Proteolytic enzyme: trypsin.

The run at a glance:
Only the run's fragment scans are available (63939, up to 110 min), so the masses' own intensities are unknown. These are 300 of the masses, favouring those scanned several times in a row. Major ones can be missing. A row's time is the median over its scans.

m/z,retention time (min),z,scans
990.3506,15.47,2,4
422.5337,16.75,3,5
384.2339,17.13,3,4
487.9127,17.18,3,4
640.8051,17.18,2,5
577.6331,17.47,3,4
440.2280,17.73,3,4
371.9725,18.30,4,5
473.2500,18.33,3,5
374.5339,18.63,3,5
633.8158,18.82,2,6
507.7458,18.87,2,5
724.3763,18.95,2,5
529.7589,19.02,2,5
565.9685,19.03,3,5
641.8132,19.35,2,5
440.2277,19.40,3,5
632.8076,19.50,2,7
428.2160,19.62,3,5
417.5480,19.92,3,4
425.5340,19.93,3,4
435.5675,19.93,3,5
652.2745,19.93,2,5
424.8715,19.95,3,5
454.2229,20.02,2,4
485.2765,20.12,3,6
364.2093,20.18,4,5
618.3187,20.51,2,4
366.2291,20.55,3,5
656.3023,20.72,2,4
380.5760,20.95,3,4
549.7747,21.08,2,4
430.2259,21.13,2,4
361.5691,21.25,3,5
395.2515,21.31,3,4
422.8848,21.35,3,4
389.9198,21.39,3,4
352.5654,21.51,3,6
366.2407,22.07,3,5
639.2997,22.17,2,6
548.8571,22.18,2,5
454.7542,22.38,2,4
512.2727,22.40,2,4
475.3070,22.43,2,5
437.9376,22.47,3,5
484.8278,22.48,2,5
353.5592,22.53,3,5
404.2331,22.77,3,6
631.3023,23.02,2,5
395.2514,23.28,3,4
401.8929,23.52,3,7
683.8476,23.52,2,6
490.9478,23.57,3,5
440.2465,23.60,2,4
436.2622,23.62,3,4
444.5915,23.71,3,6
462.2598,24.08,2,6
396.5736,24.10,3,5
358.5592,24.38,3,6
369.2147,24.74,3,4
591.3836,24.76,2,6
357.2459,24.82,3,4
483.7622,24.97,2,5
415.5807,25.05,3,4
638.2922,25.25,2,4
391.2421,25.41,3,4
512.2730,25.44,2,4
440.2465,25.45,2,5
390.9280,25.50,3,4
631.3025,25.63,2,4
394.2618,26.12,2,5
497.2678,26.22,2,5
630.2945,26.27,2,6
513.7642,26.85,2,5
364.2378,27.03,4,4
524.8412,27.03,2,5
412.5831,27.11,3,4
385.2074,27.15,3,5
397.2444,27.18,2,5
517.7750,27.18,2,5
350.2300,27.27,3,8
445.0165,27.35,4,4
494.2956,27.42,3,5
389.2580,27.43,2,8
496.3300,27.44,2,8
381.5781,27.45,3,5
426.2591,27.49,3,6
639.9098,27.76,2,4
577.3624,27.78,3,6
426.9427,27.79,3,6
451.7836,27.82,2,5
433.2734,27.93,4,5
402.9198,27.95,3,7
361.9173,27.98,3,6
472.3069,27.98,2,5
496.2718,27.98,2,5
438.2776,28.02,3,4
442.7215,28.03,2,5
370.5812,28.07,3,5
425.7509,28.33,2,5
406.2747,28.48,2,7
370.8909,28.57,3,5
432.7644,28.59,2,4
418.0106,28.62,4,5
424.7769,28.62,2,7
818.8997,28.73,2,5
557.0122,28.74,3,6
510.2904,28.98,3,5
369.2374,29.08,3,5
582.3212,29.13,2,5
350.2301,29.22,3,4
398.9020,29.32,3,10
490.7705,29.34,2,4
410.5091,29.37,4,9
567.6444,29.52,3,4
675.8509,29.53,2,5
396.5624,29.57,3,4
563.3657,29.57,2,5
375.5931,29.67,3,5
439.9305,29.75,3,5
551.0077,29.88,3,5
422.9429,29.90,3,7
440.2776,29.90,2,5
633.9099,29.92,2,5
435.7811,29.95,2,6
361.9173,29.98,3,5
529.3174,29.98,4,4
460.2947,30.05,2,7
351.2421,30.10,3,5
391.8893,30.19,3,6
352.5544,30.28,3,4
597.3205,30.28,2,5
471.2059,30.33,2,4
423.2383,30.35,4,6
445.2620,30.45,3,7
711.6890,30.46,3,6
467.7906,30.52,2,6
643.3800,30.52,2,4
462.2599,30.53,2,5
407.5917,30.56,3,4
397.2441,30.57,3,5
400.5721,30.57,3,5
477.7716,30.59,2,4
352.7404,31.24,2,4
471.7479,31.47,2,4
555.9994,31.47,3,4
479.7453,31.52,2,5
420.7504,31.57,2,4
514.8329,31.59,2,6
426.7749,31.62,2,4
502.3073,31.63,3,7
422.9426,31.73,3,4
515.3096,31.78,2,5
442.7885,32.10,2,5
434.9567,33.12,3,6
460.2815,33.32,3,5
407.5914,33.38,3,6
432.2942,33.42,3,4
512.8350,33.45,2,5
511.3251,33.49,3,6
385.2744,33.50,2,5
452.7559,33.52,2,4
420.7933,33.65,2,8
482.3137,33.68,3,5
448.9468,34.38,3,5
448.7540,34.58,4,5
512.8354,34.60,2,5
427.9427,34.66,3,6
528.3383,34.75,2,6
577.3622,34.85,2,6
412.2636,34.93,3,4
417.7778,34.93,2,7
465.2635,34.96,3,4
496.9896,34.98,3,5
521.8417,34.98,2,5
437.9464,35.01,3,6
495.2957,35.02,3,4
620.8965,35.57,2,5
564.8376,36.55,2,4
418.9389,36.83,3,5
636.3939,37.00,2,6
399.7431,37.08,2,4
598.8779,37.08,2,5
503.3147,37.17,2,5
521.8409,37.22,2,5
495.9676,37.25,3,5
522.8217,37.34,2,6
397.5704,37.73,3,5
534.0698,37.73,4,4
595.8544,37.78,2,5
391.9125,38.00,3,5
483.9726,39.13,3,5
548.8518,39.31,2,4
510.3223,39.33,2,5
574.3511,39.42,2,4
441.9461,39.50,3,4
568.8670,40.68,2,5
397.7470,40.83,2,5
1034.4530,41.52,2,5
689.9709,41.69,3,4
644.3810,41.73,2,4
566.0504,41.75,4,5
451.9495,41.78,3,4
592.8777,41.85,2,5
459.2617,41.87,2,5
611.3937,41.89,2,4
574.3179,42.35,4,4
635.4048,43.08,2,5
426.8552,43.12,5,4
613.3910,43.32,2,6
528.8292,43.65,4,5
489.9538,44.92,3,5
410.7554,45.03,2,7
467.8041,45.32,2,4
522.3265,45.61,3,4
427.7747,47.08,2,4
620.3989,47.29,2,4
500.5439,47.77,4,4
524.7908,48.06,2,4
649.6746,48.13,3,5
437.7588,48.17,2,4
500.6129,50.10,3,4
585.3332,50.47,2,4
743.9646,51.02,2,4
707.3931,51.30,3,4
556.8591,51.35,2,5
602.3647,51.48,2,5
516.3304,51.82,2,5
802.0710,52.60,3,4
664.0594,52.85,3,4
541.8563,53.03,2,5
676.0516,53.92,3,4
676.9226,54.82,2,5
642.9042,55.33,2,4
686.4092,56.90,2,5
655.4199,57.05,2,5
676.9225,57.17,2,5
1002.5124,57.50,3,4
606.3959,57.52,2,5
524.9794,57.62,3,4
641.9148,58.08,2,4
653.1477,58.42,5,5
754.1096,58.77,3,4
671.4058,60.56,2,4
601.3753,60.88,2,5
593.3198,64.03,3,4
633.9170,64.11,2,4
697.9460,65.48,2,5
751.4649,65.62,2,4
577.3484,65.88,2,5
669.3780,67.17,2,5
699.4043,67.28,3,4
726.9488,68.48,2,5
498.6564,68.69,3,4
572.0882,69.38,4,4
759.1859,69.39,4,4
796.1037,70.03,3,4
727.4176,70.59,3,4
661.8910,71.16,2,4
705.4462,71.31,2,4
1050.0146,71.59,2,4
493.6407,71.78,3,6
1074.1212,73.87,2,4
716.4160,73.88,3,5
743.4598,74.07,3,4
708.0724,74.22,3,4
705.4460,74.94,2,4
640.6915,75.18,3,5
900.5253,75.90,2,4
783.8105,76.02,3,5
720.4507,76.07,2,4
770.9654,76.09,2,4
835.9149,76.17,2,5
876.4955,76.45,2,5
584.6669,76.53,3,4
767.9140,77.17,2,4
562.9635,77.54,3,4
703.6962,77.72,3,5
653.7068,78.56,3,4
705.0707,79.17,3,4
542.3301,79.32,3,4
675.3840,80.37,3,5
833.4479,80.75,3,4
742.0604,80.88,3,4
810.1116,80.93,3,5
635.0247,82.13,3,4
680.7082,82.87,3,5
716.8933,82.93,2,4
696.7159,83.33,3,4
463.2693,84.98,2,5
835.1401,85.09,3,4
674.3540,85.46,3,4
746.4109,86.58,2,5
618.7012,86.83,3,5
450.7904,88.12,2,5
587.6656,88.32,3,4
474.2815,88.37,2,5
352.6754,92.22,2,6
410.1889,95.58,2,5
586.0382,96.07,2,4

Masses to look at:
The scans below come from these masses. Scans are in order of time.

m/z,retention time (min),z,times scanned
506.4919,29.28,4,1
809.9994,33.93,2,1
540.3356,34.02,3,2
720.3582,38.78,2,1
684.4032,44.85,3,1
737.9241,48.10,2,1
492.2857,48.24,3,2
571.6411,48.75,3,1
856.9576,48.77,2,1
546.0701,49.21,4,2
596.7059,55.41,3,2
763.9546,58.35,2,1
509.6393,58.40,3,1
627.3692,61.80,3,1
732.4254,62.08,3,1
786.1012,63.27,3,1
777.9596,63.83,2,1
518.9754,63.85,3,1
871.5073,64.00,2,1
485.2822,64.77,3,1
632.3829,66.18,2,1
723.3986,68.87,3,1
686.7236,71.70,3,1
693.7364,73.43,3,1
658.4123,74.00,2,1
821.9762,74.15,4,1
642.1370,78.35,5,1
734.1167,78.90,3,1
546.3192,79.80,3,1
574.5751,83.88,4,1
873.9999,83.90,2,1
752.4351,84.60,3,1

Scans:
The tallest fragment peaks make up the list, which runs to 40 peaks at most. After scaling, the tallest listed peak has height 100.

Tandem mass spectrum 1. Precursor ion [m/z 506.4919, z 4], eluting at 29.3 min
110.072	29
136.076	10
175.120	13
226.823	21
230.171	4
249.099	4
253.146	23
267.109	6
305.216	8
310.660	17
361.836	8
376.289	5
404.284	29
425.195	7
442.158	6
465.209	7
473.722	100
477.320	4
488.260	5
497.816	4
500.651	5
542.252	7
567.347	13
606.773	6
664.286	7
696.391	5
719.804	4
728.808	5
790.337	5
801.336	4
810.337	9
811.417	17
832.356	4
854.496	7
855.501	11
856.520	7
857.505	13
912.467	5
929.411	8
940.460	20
Peak annotations:
175.120  y1
253.146  y4^2
310.660  y5^2
425.195  y7^2
473.722  y8^2
542.252  y9^2
361.836  y9^3
606.773  y10^2
664.286  y11^2
728.808  y12^2
810.337  y13^2
404.284  b1
567.347  b2
696.391  b3
811.417  b4
940.460  b5
488.260  y4-NH3
832.356  y7-NH3
929.411  y8-NH3
465.209  y8-NH3^2
719.804  y12-H2O^2
801.336  y13-H2O^2
376.289  a1
912.467  a5
249.099  internal EH-H2O
267.109  internal EH
442.158  internal PNDD
110.072  imm(H)
136.076  imm(Y)
305.216  intact tag
Candidate: (tmtpro)-VYEDEHPNDDSSRR
Certainty: 99%

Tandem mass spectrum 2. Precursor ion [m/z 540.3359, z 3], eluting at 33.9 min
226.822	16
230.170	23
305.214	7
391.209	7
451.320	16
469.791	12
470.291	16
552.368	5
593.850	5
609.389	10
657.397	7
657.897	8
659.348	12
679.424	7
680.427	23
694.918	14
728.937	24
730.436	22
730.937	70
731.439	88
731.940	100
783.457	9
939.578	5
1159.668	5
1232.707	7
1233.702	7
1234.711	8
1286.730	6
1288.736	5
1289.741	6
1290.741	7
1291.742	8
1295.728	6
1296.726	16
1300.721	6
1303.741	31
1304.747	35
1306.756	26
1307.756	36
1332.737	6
Peak annotations:
451.320  y1
552.368  y2
609.389  y3
680.427  y4
939.578  b3
470.291  b3^2
305.214  intact tag
Candidate: (tmtpro)-SK(tmtpro)DAGTK(tmtpro)
Certainty: 90%

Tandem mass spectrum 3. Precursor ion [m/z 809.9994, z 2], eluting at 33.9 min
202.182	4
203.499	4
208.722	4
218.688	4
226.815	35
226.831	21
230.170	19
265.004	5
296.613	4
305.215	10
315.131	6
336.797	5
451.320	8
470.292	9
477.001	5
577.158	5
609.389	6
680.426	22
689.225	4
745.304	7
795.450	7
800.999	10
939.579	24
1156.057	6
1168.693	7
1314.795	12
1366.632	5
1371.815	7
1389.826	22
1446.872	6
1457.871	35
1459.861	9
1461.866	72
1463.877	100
The same neutral mass as scan 2, at another charge and at about the same time. Recurring here: scan 2's b3, y1, y3 and y4.
Peak annotations:
451.320  y1
609.389  y3
680.426  y4
795.450  y5
939.579  b3
1168.693  b6
800.999  p-H2O^2
305.215  intact tag
Candidate: (tmtpro)-SK(tmtpro)DAGTK(tmtpro)
Certainty: 95%

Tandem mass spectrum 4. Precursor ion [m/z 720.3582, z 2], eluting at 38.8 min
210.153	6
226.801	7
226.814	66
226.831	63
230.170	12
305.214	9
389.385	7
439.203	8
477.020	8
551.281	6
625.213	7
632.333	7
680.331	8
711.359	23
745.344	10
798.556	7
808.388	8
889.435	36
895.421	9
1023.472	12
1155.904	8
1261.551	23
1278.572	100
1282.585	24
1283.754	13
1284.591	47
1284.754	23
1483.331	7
Peak annotations:
632.333  y5
889.435  y7
551.281  b2
680.331  b3
808.388  b4
895.421  b5
1023.472  b6
711.359  p-H2O^2
305.214  intact tag
Candidate: (tmtpro)-MDEQSQIER
Certainty: 99%

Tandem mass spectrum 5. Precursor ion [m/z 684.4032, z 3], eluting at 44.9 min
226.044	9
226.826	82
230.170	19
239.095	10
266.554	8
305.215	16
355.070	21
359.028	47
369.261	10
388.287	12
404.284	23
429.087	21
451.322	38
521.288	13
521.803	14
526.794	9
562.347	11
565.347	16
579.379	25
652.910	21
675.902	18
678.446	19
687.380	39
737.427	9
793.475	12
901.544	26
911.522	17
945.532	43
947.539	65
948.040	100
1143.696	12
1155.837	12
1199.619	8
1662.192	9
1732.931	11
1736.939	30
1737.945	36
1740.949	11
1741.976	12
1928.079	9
Peak annotations:
451.322  y1
579.379  y2
678.446  y3
793.475  y4
369.261  b1^2
565.347  b4^2
687.380  b6^2
562.347  y2-NH3
305.215  intact tag
Candidate: (tmtpro)-K(tmtpro)YTQEDVQK(tmtpro)
Certainty: 95%

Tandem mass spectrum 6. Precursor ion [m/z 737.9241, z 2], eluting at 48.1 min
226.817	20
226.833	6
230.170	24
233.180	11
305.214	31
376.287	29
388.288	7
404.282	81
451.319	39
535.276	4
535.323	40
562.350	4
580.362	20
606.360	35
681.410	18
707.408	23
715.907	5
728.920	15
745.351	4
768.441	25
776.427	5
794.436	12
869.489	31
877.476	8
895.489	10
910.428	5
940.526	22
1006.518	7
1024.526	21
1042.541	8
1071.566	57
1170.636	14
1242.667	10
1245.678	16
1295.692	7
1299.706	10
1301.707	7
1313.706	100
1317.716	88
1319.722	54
Peak annotations:
451.319  y1
580.362  y2
681.410  y3
768.441  y4
869.489  y5
940.526  y6
1071.566  y7
404.282  b1
535.323  b2
606.360  b3
707.408  b4
794.436  b5
895.489  b6
1024.526  b7
562.350  y2-H2O
776.427  b5-H2O
877.476  b6-H2O
1006.518  b7-H2O
376.287  a1
728.920  p-H2O^2
305.214  intact tag
Candidate: (tmtpro)-VMATSTEK(tmtpro)
Certainty: 99%

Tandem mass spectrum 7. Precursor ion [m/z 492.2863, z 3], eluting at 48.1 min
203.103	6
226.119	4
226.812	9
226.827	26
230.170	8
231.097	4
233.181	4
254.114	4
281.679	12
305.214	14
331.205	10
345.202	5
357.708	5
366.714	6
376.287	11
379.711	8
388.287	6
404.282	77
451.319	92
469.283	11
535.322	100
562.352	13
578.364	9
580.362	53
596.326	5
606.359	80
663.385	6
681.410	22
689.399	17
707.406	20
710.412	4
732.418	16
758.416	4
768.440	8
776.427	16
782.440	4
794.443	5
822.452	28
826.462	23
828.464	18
Same neutral mass as scan 6, in a different charge state and at about the same time. Recurring here: that scan's b2, b3, b4, b5, y1, y2, y3 and y4.
Peak annotations:
451.319  y1
580.362  y2
681.410  y3
768.440  y4
404.282  b1
535.322  b2
606.359  b3
707.406  b4
794.443  b5
562.352  y2-H2O
281.679  y2-H2O^2
689.399  b4-H2O
776.427  b5-H2O
376.287  a1
578.364  a3
203.103  internal TE-CO
231.097  internal TE
305.214  intact tag
Candidate: (tmtpro)-VMATSTEK(tmtpro)
Certainty: 99%

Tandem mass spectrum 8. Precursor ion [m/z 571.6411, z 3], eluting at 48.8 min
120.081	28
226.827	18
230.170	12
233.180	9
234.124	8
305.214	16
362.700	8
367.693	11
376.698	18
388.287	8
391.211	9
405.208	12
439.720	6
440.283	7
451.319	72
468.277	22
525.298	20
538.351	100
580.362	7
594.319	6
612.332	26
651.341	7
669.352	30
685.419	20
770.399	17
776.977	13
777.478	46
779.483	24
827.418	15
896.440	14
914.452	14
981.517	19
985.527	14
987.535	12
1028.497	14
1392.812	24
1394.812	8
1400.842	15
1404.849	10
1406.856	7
Peak annotations:
451.319  y1
538.351  y2
685.419  y3
468.277  b1
525.298  b2
612.332  b3
669.352  b4
770.399  b5
827.418  b6
914.452  b7
1028.497  b8
594.319  b3-H2O
651.341  b4-H2O
896.440  b7-H2O
440.283  a1
120.081  imm(F)
305.214  intact tag
Candidate: (tmtpro)-YGSGTGSNFSK(tmtpro)
Certainty: 99%

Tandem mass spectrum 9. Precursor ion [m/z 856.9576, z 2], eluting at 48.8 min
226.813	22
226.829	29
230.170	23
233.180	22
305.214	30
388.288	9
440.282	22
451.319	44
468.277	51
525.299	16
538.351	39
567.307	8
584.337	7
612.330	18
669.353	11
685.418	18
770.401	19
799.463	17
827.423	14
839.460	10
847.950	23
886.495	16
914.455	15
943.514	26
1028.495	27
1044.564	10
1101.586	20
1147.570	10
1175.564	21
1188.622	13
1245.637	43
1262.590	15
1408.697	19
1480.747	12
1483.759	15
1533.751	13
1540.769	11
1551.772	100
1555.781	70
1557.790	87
The same neutral mass as scan 8, at another charge and at about the same time. Shared peaks include scan 8's b4, b5, b6, b7, b8, y1, y2 and y3.
Peak annotations:
451.319  y1
538.351  y2
685.418  y3
799.463  y4
886.495  y5
943.514  y6
1044.564  y7
1101.586  y8
1188.622  y9
1245.637  y10
468.277  b1
525.299  b2
612.330  b3
669.353  b4
770.401  b5
827.423  b6
914.455  b7
1028.495  b8
1175.564  b9
1262.590  b10
440.282  a1
584.337  a3
1147.570  a9
847.950  p-H2O^2
305.214  intact tag
Candidate: (tmtpro)-YGSGTGSNFSK(tmtpro)
Certainty: 99%

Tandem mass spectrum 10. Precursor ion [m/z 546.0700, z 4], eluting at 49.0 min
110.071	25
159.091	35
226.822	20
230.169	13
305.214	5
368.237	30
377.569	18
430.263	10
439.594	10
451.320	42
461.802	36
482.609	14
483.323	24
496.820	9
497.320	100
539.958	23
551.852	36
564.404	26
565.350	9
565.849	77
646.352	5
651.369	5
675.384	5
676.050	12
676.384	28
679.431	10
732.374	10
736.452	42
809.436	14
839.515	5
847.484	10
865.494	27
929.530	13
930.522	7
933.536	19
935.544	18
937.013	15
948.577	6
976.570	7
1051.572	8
Peak annotations:
451.320  y1
564.404  y2
679.431  y3
736.452  y4
865.494  y5
1051.572  y6
461.802  b3^2
497.320  b4^2
565.849  b5^2
377.569  b5^3
439.594  b6^3
482.609  b7^3
809.436  b9^2
539.958  b9^3
847.484  y5-H2O
110.071  imm(H)
159.091  imm(W)
305.214  intact tag
Candidate: (tmtpro)-K(tmtpro)GQAHWEGDIK(tmtpro)
Certainty: 99%

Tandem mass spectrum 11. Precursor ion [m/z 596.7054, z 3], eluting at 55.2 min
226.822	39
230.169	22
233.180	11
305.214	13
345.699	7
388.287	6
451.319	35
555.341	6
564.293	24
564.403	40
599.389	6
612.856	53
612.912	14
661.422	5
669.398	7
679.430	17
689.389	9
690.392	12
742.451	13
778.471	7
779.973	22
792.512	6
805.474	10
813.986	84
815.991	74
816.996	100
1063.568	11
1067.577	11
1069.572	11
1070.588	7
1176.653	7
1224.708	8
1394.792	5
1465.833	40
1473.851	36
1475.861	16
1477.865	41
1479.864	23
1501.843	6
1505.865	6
Peak annotations:
451.319  y1
564.403  y2
679.430  y3
792.512  y4
612.912  y5^2
564.293  b3
555.341  b5^2
1224.708  b6
612.856  b6^2
669.398  b7^2
661.422  y3-H2O
305.214  intact tag
Candidate: (tmtpro)-GSDK(tmtpro)LDIK(tmtpro)
Certainty: 99%

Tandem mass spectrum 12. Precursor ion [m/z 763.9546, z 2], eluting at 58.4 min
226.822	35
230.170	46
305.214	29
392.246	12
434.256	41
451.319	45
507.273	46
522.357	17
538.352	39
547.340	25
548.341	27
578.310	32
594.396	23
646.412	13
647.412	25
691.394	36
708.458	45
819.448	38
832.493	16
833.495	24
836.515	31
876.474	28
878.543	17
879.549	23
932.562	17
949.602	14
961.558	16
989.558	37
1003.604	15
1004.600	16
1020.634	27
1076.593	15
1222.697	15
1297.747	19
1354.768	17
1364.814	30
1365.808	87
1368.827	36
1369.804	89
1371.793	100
Peak annotations:
451.319  y1
538.352  y2
708.458  y4
836.515  y5
949.602  y6
1020.634  y7
392.246  b1
507.273  b2
578.310  b3
691.394  b4
819.448  b5
876.474  b6
989.558  b7
1076.593  b8
1003.604  y7-NH3
961.558  a7
305.214  intact tag
1004.600  y7-NH3 iso1
Candidate: (tmtpro)-SDALQGLSK(tmtpro)
Certainty: 99%

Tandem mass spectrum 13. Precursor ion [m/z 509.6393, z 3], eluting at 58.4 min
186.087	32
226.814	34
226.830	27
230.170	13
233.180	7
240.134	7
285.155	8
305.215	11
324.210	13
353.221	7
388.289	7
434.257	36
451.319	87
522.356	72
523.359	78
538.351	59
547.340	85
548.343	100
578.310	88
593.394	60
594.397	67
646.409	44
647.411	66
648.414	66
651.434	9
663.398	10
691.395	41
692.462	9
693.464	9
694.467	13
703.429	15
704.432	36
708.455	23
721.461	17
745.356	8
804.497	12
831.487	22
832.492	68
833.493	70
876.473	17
Same neutral mass as scan 12, in a different charge state and at about the same time. Shared peaks include scan 12's b3, b4, b6, y1, y2 and y4.
Peak annotations:
451.319  y1
538.351  y2
651.434  y3
708.455  y4
578.310  b3
691.395  b4
876.473  b6
663.398  a4
305.215  intact tag
Candidate: (tmtpro)-SDALQGLSK(tmtpro)
Certainty: 99%
Looks chimeric with: (tmtpro)-ELVGQVAAK(tmtpro) (3+), giving y2 522.356, b2 547.340, y3 593.394, b3 646.409, y4 692.462, b4 703.429, b5 831.487

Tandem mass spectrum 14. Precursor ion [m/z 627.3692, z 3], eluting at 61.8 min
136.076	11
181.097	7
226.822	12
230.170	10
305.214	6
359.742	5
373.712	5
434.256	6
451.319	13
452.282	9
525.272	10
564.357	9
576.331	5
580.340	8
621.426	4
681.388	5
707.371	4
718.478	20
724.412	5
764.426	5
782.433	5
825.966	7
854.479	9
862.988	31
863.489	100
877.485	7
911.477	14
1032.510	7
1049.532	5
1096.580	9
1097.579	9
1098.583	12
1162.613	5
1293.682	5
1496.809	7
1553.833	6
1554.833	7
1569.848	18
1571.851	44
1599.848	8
Peak annotations:
451.319  y1
621.426  y3
718.478  y4
359.742  y4^2
434.256  b1
576.331  b3
707.371  b4
1049.532  b7
525.272  b7^2
1162.613  b8
1032.510  b7-NH3
305.214  intact tag
Candidate: (tmtpro)-EAAMRGEIPGLK(tmtpro)
Certainty: 99%

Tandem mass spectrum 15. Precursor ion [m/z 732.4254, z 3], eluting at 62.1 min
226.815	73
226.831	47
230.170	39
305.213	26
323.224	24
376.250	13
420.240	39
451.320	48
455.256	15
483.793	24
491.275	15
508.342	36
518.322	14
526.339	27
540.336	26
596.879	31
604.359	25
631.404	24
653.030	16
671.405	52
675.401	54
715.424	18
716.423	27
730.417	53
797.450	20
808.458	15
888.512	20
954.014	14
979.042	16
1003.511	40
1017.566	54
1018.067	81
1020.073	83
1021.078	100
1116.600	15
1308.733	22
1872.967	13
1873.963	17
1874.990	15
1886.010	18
Peak annotations:
730.417  y6
1003.511  y9
1116.600  y10
888.512  y13^2
420.240  b1
483.793  b3^2
540.336  b4^2
596.879  b5^2
797.450  b9^2
305.213  intact tag
Candidate: (tmtpro)-DK(tmtpro)NLLSADQLQSVR
Certainty: 90%

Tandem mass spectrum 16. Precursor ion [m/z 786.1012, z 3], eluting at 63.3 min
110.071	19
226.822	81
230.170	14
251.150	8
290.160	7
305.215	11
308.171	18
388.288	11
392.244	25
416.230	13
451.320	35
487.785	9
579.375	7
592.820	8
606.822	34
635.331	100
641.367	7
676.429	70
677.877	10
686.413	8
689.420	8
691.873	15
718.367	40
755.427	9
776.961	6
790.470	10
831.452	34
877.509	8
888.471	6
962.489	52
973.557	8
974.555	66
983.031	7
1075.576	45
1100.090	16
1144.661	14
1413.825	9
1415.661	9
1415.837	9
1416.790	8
Peak annotations:
451.320  y1
579.375  y2
676.429  y3
790.470  y4
877.509  y5
974.555  y6
487.785  y6^2
1144.661  y8
641.367  y9^2
983.031  y16^2
392.244  b1
718.367  b5
831.452  b6
962.489  b7
1075.576  b8
606.822  b9^2
635.331  b10^2
691.873  b11^2
251.150  internal IH
308.171  internal IHG
110.071  imm(H)
305.215  intact tag
Candidate: (tmtpro)-SPGGDIMIHGLPSNPQK(tmtpro)
Certainty: 99%

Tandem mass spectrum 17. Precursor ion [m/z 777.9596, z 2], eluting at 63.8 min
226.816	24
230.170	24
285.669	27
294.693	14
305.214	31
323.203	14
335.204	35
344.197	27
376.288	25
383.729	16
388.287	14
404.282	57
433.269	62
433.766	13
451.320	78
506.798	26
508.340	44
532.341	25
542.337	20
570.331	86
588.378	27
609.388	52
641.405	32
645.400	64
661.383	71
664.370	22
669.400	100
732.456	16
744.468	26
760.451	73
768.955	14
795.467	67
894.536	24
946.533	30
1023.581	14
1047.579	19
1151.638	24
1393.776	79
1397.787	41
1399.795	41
Peak annotations:
451.320  y1
508.340  y2
609.388  y3
795.467  y4
894.536  y5
1023.581  y6
1151.638  y7
404.282  b1
532.341  b2
661.383  b3
760.451  b4
946.533  b5
1047.579  b6
376.288  a1
732.456  a4
768.955  p-H2O^2
305.214  intact tag
Candidate: (tmtpro)-VQEVWTGK(tmtpro)
Certainty: 99%

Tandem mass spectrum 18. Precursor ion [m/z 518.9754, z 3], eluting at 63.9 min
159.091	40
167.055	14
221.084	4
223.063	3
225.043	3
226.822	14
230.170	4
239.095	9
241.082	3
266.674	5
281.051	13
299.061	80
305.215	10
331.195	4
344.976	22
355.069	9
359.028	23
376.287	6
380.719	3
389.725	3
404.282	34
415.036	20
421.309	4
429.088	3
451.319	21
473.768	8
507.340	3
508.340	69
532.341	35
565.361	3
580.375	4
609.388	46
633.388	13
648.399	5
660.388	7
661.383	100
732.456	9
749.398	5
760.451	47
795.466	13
The same neutral mass as scan 17, in a different charge state and at about the same time. Shared peaks include that scan's b1, b2, b3, b4, y1, y2, y3 and y4.
Peak annotations:
451.319  y1
508.340  y2
609.388  y3
795.466  y4
404.282  b1
532.341  b2
661.383  b3
760.451  b4
389.725  y4-NH3^2
376.287  a1
633.388  a3
732.456  a4
159.091  imm(W)
305.215  intact tag
Candidate: (tmtpro)-VQEVWTGK(tmtpro)
Certainty: 99%

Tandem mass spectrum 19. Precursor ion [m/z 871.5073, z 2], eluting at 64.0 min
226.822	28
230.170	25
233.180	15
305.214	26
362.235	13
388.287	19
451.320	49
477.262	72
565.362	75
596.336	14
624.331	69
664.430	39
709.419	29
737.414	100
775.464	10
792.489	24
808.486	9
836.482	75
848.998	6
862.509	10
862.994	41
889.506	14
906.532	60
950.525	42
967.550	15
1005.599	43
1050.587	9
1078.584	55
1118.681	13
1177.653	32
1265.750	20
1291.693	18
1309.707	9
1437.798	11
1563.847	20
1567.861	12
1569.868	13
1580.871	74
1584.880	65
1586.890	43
Peak annotations:
451.320  y1
565.362  y2
664.430  y3
792.489  y4
906.532  y5
1005.599  y6
1118.681  y7
1265.750  y8
362.235  b1
477.262  b2
624.331  b3
737.414  b4
836.482  b5
950.525  b6
1078.584  b7
1177.653  b8
1291.693  b9
775.464  y4-NH3
889.506  y5-NH3
596.336  a3
709.419  a4
808.486  a5
1050.587  a7
862.509  p-H2O^2
862.994  p-NH3^2
305.214  intact tag
Candidate: (tmtpro)-GDFIVNQVNK(tmtpro)
Certainty: 99%

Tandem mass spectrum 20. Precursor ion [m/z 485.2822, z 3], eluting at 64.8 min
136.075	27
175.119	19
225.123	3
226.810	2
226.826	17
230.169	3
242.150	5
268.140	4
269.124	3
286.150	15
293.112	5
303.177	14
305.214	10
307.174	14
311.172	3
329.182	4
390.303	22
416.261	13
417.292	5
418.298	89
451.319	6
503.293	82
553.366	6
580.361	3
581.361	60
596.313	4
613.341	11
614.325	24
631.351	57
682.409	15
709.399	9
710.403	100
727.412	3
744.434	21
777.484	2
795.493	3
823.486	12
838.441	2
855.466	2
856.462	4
Peak annotations:
175.119  y1
303.177  y2
416.261  y3
503.293  y4
631.351  y5
744.434  y6
418.298  b1
581.361  b2
710.403  b3
823.486  b4
286.150  y2-NH3
613.341  y5-H2O
614.325  y5-NH3
307.174  y5-H2O^2
727.412  y6-NH3
855.466  y7-H2O
390.303  a1
553.366  a2
682.409  a3
795.493  a4
242.150  internal LQ
293.112  internal YE
311.172  internal LQS-H2O
329.182  internal LQS
136.075  imm(Y)
305.214  intact tag
Candidate: (tmtpro)-IYELQSIQR
Certainty: 99%

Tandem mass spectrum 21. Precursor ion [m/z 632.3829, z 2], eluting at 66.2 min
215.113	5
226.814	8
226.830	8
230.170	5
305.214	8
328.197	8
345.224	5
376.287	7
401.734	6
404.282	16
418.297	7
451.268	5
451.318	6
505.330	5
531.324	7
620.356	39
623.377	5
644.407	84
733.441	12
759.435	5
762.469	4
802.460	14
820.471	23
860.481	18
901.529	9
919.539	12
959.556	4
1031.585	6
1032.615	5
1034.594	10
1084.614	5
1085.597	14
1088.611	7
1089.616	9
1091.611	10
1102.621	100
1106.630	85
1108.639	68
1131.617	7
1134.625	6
Peak annotations:
345.224  y3
531.324  y5
644.407  y6
759.435  y7
860.481  y8
404.282  b1
505.330  b2
620.356  b3
733.441  b4
820.471  b5
919.539  b6
1032.615  b7
215.113  y2-NH3
328.197  y3-NH3
802.460  b5-H2O
901.529  b6-H2O
376.287  a1
623.377  p-H2O^2
305.214  intact tag
Candidate: (tmtpro)-VTDISVLGR
Certainty: 99%

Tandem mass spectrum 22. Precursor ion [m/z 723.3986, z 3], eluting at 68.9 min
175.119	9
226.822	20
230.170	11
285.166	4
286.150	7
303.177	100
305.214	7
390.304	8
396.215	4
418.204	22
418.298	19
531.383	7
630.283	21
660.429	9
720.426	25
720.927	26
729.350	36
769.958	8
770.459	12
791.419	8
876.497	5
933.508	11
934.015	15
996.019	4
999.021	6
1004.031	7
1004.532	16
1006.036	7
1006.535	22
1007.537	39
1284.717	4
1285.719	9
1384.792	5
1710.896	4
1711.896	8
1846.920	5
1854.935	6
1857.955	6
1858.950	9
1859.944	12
Peak annotations:
175.119  y1
303.177  y2
418.204  y3
630.283  y5
729.350  y6
418.298  b1
531.383  b2
660.429  b3
720.426  b7^2
769.958  b8^2
933.508  b11^2
285.166  y2-H2O
286.150  y2-NH3
390.304  a1
305.214  intact tag
720.927  b7^2 iso1
770.459  b8^2 iso1
934.015  b11^2 iso1
Candidate: (tmtpro)-LLETMK(tmtpro)DVPDDQR
Certainty: 99%

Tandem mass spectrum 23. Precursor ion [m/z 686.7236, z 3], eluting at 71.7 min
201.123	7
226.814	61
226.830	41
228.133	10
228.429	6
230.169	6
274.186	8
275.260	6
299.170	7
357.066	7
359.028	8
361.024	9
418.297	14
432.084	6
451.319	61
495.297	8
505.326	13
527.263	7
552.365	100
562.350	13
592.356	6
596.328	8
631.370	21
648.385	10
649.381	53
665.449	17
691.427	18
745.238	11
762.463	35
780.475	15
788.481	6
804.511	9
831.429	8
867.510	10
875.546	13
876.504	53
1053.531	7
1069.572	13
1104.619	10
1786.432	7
Peak annotations:
451.319  y1
552.365  y2
665.449  y3
780.475  y4
867.510  y5
1069.572  y7
418.297  b1
505.326  b2
562.350  b3
649.381  b4
762.463  b5
876.504  b6
1104.619  b8
631.370  b4-H2O
201.123  internal SL
228.133  internal LN
Candidate: (tmtpro)-LSGSLNLDSSDITK(tmtpro)
Certainty: 99%

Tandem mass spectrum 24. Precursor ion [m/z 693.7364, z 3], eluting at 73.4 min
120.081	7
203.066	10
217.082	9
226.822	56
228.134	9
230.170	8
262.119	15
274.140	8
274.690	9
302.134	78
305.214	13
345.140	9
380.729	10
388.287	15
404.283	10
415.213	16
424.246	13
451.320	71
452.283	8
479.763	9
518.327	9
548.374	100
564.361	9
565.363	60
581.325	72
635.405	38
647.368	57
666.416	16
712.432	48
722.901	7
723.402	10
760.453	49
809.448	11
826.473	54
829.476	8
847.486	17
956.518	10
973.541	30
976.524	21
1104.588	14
Peak annotations:
451.320  y1
548.374  y2
274.690  y2^2
635.405  y3
404.283  b1
518.327  b2
647.368  b3
760.453  b4
847.486  b5
976.524  b6
1104.588  b7
829.476  b5-H2O
345.140  internal SEQ
305.214  intact tag
Candidate: (tmtpro)-VNEISEQLNLSPK(tmtpro)
Certainty: 99%

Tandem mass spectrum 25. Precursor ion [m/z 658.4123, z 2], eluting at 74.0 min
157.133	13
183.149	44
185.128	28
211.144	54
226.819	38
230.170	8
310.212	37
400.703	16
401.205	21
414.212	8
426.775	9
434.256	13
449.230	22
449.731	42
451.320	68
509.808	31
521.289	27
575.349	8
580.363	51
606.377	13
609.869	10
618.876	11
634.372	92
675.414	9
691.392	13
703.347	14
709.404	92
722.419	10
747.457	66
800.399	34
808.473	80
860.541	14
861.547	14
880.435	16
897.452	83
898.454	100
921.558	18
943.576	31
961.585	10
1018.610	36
Peak annotations:
451.320  y1
580.363  y2
709.404  y3
808.473  y4
921.558  y5
1018.610  y6
509.808  y6^2
185.128  b2
691.392  y3-H2O
157.133  a2
310.212  internal PLV
Candidate: ALLPLVEEK(tmtpro)
Certainty: 99%

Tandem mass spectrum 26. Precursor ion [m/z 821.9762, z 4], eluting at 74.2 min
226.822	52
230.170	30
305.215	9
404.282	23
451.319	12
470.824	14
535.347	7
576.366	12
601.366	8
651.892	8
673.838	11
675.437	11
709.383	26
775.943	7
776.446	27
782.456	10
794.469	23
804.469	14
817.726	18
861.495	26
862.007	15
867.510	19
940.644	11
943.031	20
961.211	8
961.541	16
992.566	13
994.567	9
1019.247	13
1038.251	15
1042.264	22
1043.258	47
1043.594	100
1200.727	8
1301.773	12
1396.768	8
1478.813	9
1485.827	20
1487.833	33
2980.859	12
Peak annotations:
451.319  y1
940.644  y3
470.824  y3^2
535.347  y4^2
1200.727  y5
1301.773  y6
782.456  y8^2
867.510  y10^2
961.211  y18^3
404.282  b1
576.366  b3
675.437  b4
776.446  b9^2
861.495  b11^2
943.031  b12^2
992.566  b13^2
817.726  p-NH3^4
305.215  intact tag
961.541  y18^3 iso1
Candidate: (tmtpro)-VTAVEAK(tmtpro)EDGIYVTMEGK(tmtpro)K(tmtpro)
Certainty: 99%

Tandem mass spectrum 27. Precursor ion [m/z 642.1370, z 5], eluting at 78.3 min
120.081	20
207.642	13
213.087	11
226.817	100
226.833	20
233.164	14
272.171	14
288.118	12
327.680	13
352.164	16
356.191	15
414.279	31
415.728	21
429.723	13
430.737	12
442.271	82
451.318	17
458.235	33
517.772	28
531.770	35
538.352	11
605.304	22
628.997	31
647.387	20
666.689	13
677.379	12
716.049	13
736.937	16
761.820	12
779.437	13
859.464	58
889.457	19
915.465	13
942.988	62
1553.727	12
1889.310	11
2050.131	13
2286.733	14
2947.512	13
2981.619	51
Peak annotations:
272.171  y2
647.387  y5
859.464  y7
779.437  y10^2
942.988  y13^2
628.997  y13^3
666.689  y14^3
442.271  b1
327.680  b3^2
356.191  b4^2
429.723  b5^2
915.465  b6
458.235  b6^2
531.770  b7^2
605.304  b8^2
414.279  a1
213.087  internal PD
352.164  internal FGF
677.379  internal DK(tmtpro)E
889.457  internal PDDK(tmtpro)E
120.081  imm(F)
Candidate: (tmtpro)-HPDGFGFFIPDDK(tmtpro)EHPDVYIPR
Certainty: 99%

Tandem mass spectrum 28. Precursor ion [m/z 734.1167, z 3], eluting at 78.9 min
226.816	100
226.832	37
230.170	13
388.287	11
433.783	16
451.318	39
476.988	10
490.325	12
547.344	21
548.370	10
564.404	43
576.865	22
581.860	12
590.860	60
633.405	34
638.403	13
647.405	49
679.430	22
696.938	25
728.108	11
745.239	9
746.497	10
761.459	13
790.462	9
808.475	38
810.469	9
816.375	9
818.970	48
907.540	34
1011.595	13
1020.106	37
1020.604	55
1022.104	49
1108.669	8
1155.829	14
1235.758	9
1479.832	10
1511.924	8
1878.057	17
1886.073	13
Peak annotations:
451.318  y1
564.404  y2
679.430  y3
808.475  y4
907.540  y5
433.783  b2^2
490.325  b3^2
547.344  b4^2
590.860  b5^2
647.405  b6^2
696.938  b7^2
761.459  b8^2
818.970  b9^2
790.462  y4-H2O
581.860  b5-H2O^2
638.403  b6-H2O^2
810.469  b9-NH3^2
728.108  p-H2O^3
Candidate: (tmtpro)-K(tmtpro)ELNSIVEDLK(tmtpro)
Certainty: 99%

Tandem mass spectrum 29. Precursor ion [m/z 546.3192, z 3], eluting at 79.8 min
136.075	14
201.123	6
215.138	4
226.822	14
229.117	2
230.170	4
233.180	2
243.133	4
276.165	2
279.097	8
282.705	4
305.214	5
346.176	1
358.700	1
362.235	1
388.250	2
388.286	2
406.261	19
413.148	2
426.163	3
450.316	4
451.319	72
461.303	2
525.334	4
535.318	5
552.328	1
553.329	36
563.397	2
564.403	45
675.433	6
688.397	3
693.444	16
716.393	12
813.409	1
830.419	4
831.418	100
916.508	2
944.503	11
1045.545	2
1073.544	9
Peak annotations:
451.319  y1
564.403  y2
282.705  y2^2
693.444  y3
406.261  b1
553.329  b2
716.393  b3
831.418  b4
944.503  b5
1073.544  b6
675.433  y3-H2O
535.318  b2-H2O
813.409  b4-H2O
525.334  a2
688.397  a3
916.508  a5
1045.545  a6
201.123  internal DL-CO
215.138  internal LE-CO
229.117  internal DL
243.133  internal LE
279.097  internal YD
426.163  internal FYD
136.075  imm(Y)
305.214  intact tag
Candidate: (tmtpro)-TFYDLELK(tmtpro)
Certainty: 99%

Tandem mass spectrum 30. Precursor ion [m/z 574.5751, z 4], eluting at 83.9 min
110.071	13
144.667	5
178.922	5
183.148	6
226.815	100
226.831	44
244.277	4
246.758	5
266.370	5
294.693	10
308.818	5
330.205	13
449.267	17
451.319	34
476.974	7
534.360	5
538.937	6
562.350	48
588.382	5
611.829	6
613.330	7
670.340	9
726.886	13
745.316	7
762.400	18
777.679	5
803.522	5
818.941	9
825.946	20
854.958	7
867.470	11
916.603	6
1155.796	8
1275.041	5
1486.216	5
Peak annotations:
451.319  y1
588.382  y2
294.693  y2^2
670.340  y9^2
726.886  y10^2
762.400  y11^2
818.941  y12^2
867.470  y13^2
449.267  b2
562.350  b3
534.360  a3
110.071  imm(H)
Candidate: (tmtpro)-GSLPIALDEVITDGHK(tmtpro), carrying a sodium ion in place of a proton (+21.982 Da) at an undetermined site
Certainty: 90%

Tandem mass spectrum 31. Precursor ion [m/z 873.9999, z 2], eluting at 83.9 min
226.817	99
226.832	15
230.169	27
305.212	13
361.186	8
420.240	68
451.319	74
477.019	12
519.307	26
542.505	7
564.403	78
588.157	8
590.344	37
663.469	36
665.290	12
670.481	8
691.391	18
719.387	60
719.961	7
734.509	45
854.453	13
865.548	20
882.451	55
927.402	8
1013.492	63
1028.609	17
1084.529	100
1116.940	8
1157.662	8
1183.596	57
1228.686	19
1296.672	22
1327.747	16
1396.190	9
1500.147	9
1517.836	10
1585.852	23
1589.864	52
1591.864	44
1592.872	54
Peak annotations:
451.319  y1
564.403  y2
663.469  y3
734.509  y4
865.548  y5
1028.609  y6
1157.662  y7
1228.686  y8
1327.747  y9
420.240  b1
519.307  b2
590.344  b3
719.387  b4
882.451  b5
1013.492  b6
1084.529  b7
1183.596  b8
1296.672  b9
691.391  a4
854.453  a5
305.212  intact tag
Candidate: (tmtpro)-DVAEYMAVLK(tmtpro)
Certainty: 99%

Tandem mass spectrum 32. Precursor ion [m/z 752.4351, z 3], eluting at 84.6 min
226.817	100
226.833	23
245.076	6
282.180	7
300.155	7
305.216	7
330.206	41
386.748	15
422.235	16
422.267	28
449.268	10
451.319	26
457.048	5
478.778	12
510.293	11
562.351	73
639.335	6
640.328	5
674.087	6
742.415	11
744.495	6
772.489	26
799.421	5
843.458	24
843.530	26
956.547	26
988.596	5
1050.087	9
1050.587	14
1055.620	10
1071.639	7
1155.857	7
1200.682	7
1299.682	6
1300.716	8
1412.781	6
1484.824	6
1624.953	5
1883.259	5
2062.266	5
Relative to scan 30, this peptide measures about 39.99 Da lighter. Shared peaks include scan 30's b2, b3 and y1.
Peak annotations:
451.319  y1
742.415  y4
843.458  y5
422.235  y5^2
956.547  y6
478.778  y6^2
1055.620  y7
1299.682  y9
1412.781  y10
449.268  b2
562.351  b3
772.489  b5
843.530  b6
1071.639  b8
1200.682  b9
744.495  a5
245.076  internal DE
282.180  internal PIA
300.155  internal ALD
510.293  internal PIALD
639.335  internal PIALDE
305.216  intact tag
Candidate: (tmtpro)-GSLPIALDEVITD(-h2o)GHK(tmtpro)
Certainty: 80%
Close rivals: (tmtpro)-GSLPIALDEVIT(-h2o)DGHK(tmtpro) [5%]; something else [15%]

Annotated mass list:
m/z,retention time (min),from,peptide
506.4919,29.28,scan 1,(tmtpro)-VYEDEHPNDDSSRR
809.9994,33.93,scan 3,(tmtpro)-SK(tmtpro)DAGTK(tmtpro)
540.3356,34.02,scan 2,(tmtpro)-SK(tmtpro)DAGTK(tmtpro)
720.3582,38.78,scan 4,(tmtpro)-MDEQSQIER
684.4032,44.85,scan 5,(tmtpro)-K(tmtpro)YTQEDVQK(tmtpro)
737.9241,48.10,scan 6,(tmtpro)-VMATSTEK(tmtpro)
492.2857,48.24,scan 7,(tmtpro)-VMATSTEK(tmtpro)
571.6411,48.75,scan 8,(tmtpro)-YGSGTGSNFSK(tmtpro)
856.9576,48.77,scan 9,(tmtpro)-YGSGTGSNFSK(tmtpro)
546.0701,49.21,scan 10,(tmtpro)-K(tmtpro)GQAHWEGDIK(tmtpro)
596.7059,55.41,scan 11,(tmtpro)-GSDK(tmtpro)LDIK(tmtpro)
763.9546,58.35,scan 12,(tmtpro)-SDALQGLSK(tmtpro)
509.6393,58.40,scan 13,(tmtpro)-SDALQGLSK(tmtpro)
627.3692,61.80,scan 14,(tmtpro)-EAAMRGEIPGLK(tmtpro)
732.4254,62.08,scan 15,(tmtpro)-DK(tmtpro)NLLSADQLQSVR
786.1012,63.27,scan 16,(tmtpro)-SPGGDIMIHGLPSNPQK(tmtpro)
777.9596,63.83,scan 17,(tmtpro)-VQEVWTGK(tmtpro)
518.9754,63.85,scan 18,(tmtpro)-VQEVWTGK(tmtpro)
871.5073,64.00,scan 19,(tmtpro)-GDFIVNQVNK(tmtpro)
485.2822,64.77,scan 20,(tmtpro)-IYELQSIQR
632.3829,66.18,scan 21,(tmtpro)-VTDISVLGR
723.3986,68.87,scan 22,(tmtpro)-LLETMK(tmtpro)DVPDDQR
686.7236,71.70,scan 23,(tmtpro)-LSGSLNLDSSDITK(tmtpro)
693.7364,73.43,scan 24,(tmtpro)-VNEISEQLNLSPK(tmtpro)
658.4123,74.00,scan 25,ALLPLVEEK(tmtpro)
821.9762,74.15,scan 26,(tmtpro)-VTAVEAK(tmtpro)EDGIYVTMEGK(tmtpro)K(tmtpro)
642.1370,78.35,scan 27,(tmtpro)-HPDGFGFFIPDDK(tmtpro)EHPDVYIPR
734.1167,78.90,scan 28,(tmtpro)-K(tmtpro)ELNSIVEDLK(tmtpro)
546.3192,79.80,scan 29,(tmtpro)-TFYDLELK(tmtpro)
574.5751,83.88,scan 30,(tmtpro)-GSLPIALDEVITDGHK(tmtpro) + a sodium ion in place of a proton (+21.982 Da) (site open)
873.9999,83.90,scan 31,(tmtpro)-DVAEYMAVLK(tmtpro)
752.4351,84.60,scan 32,(tmtpro)-GSLPIALDEVITD(-h2o)GHK(tmtpro) (site uncertain)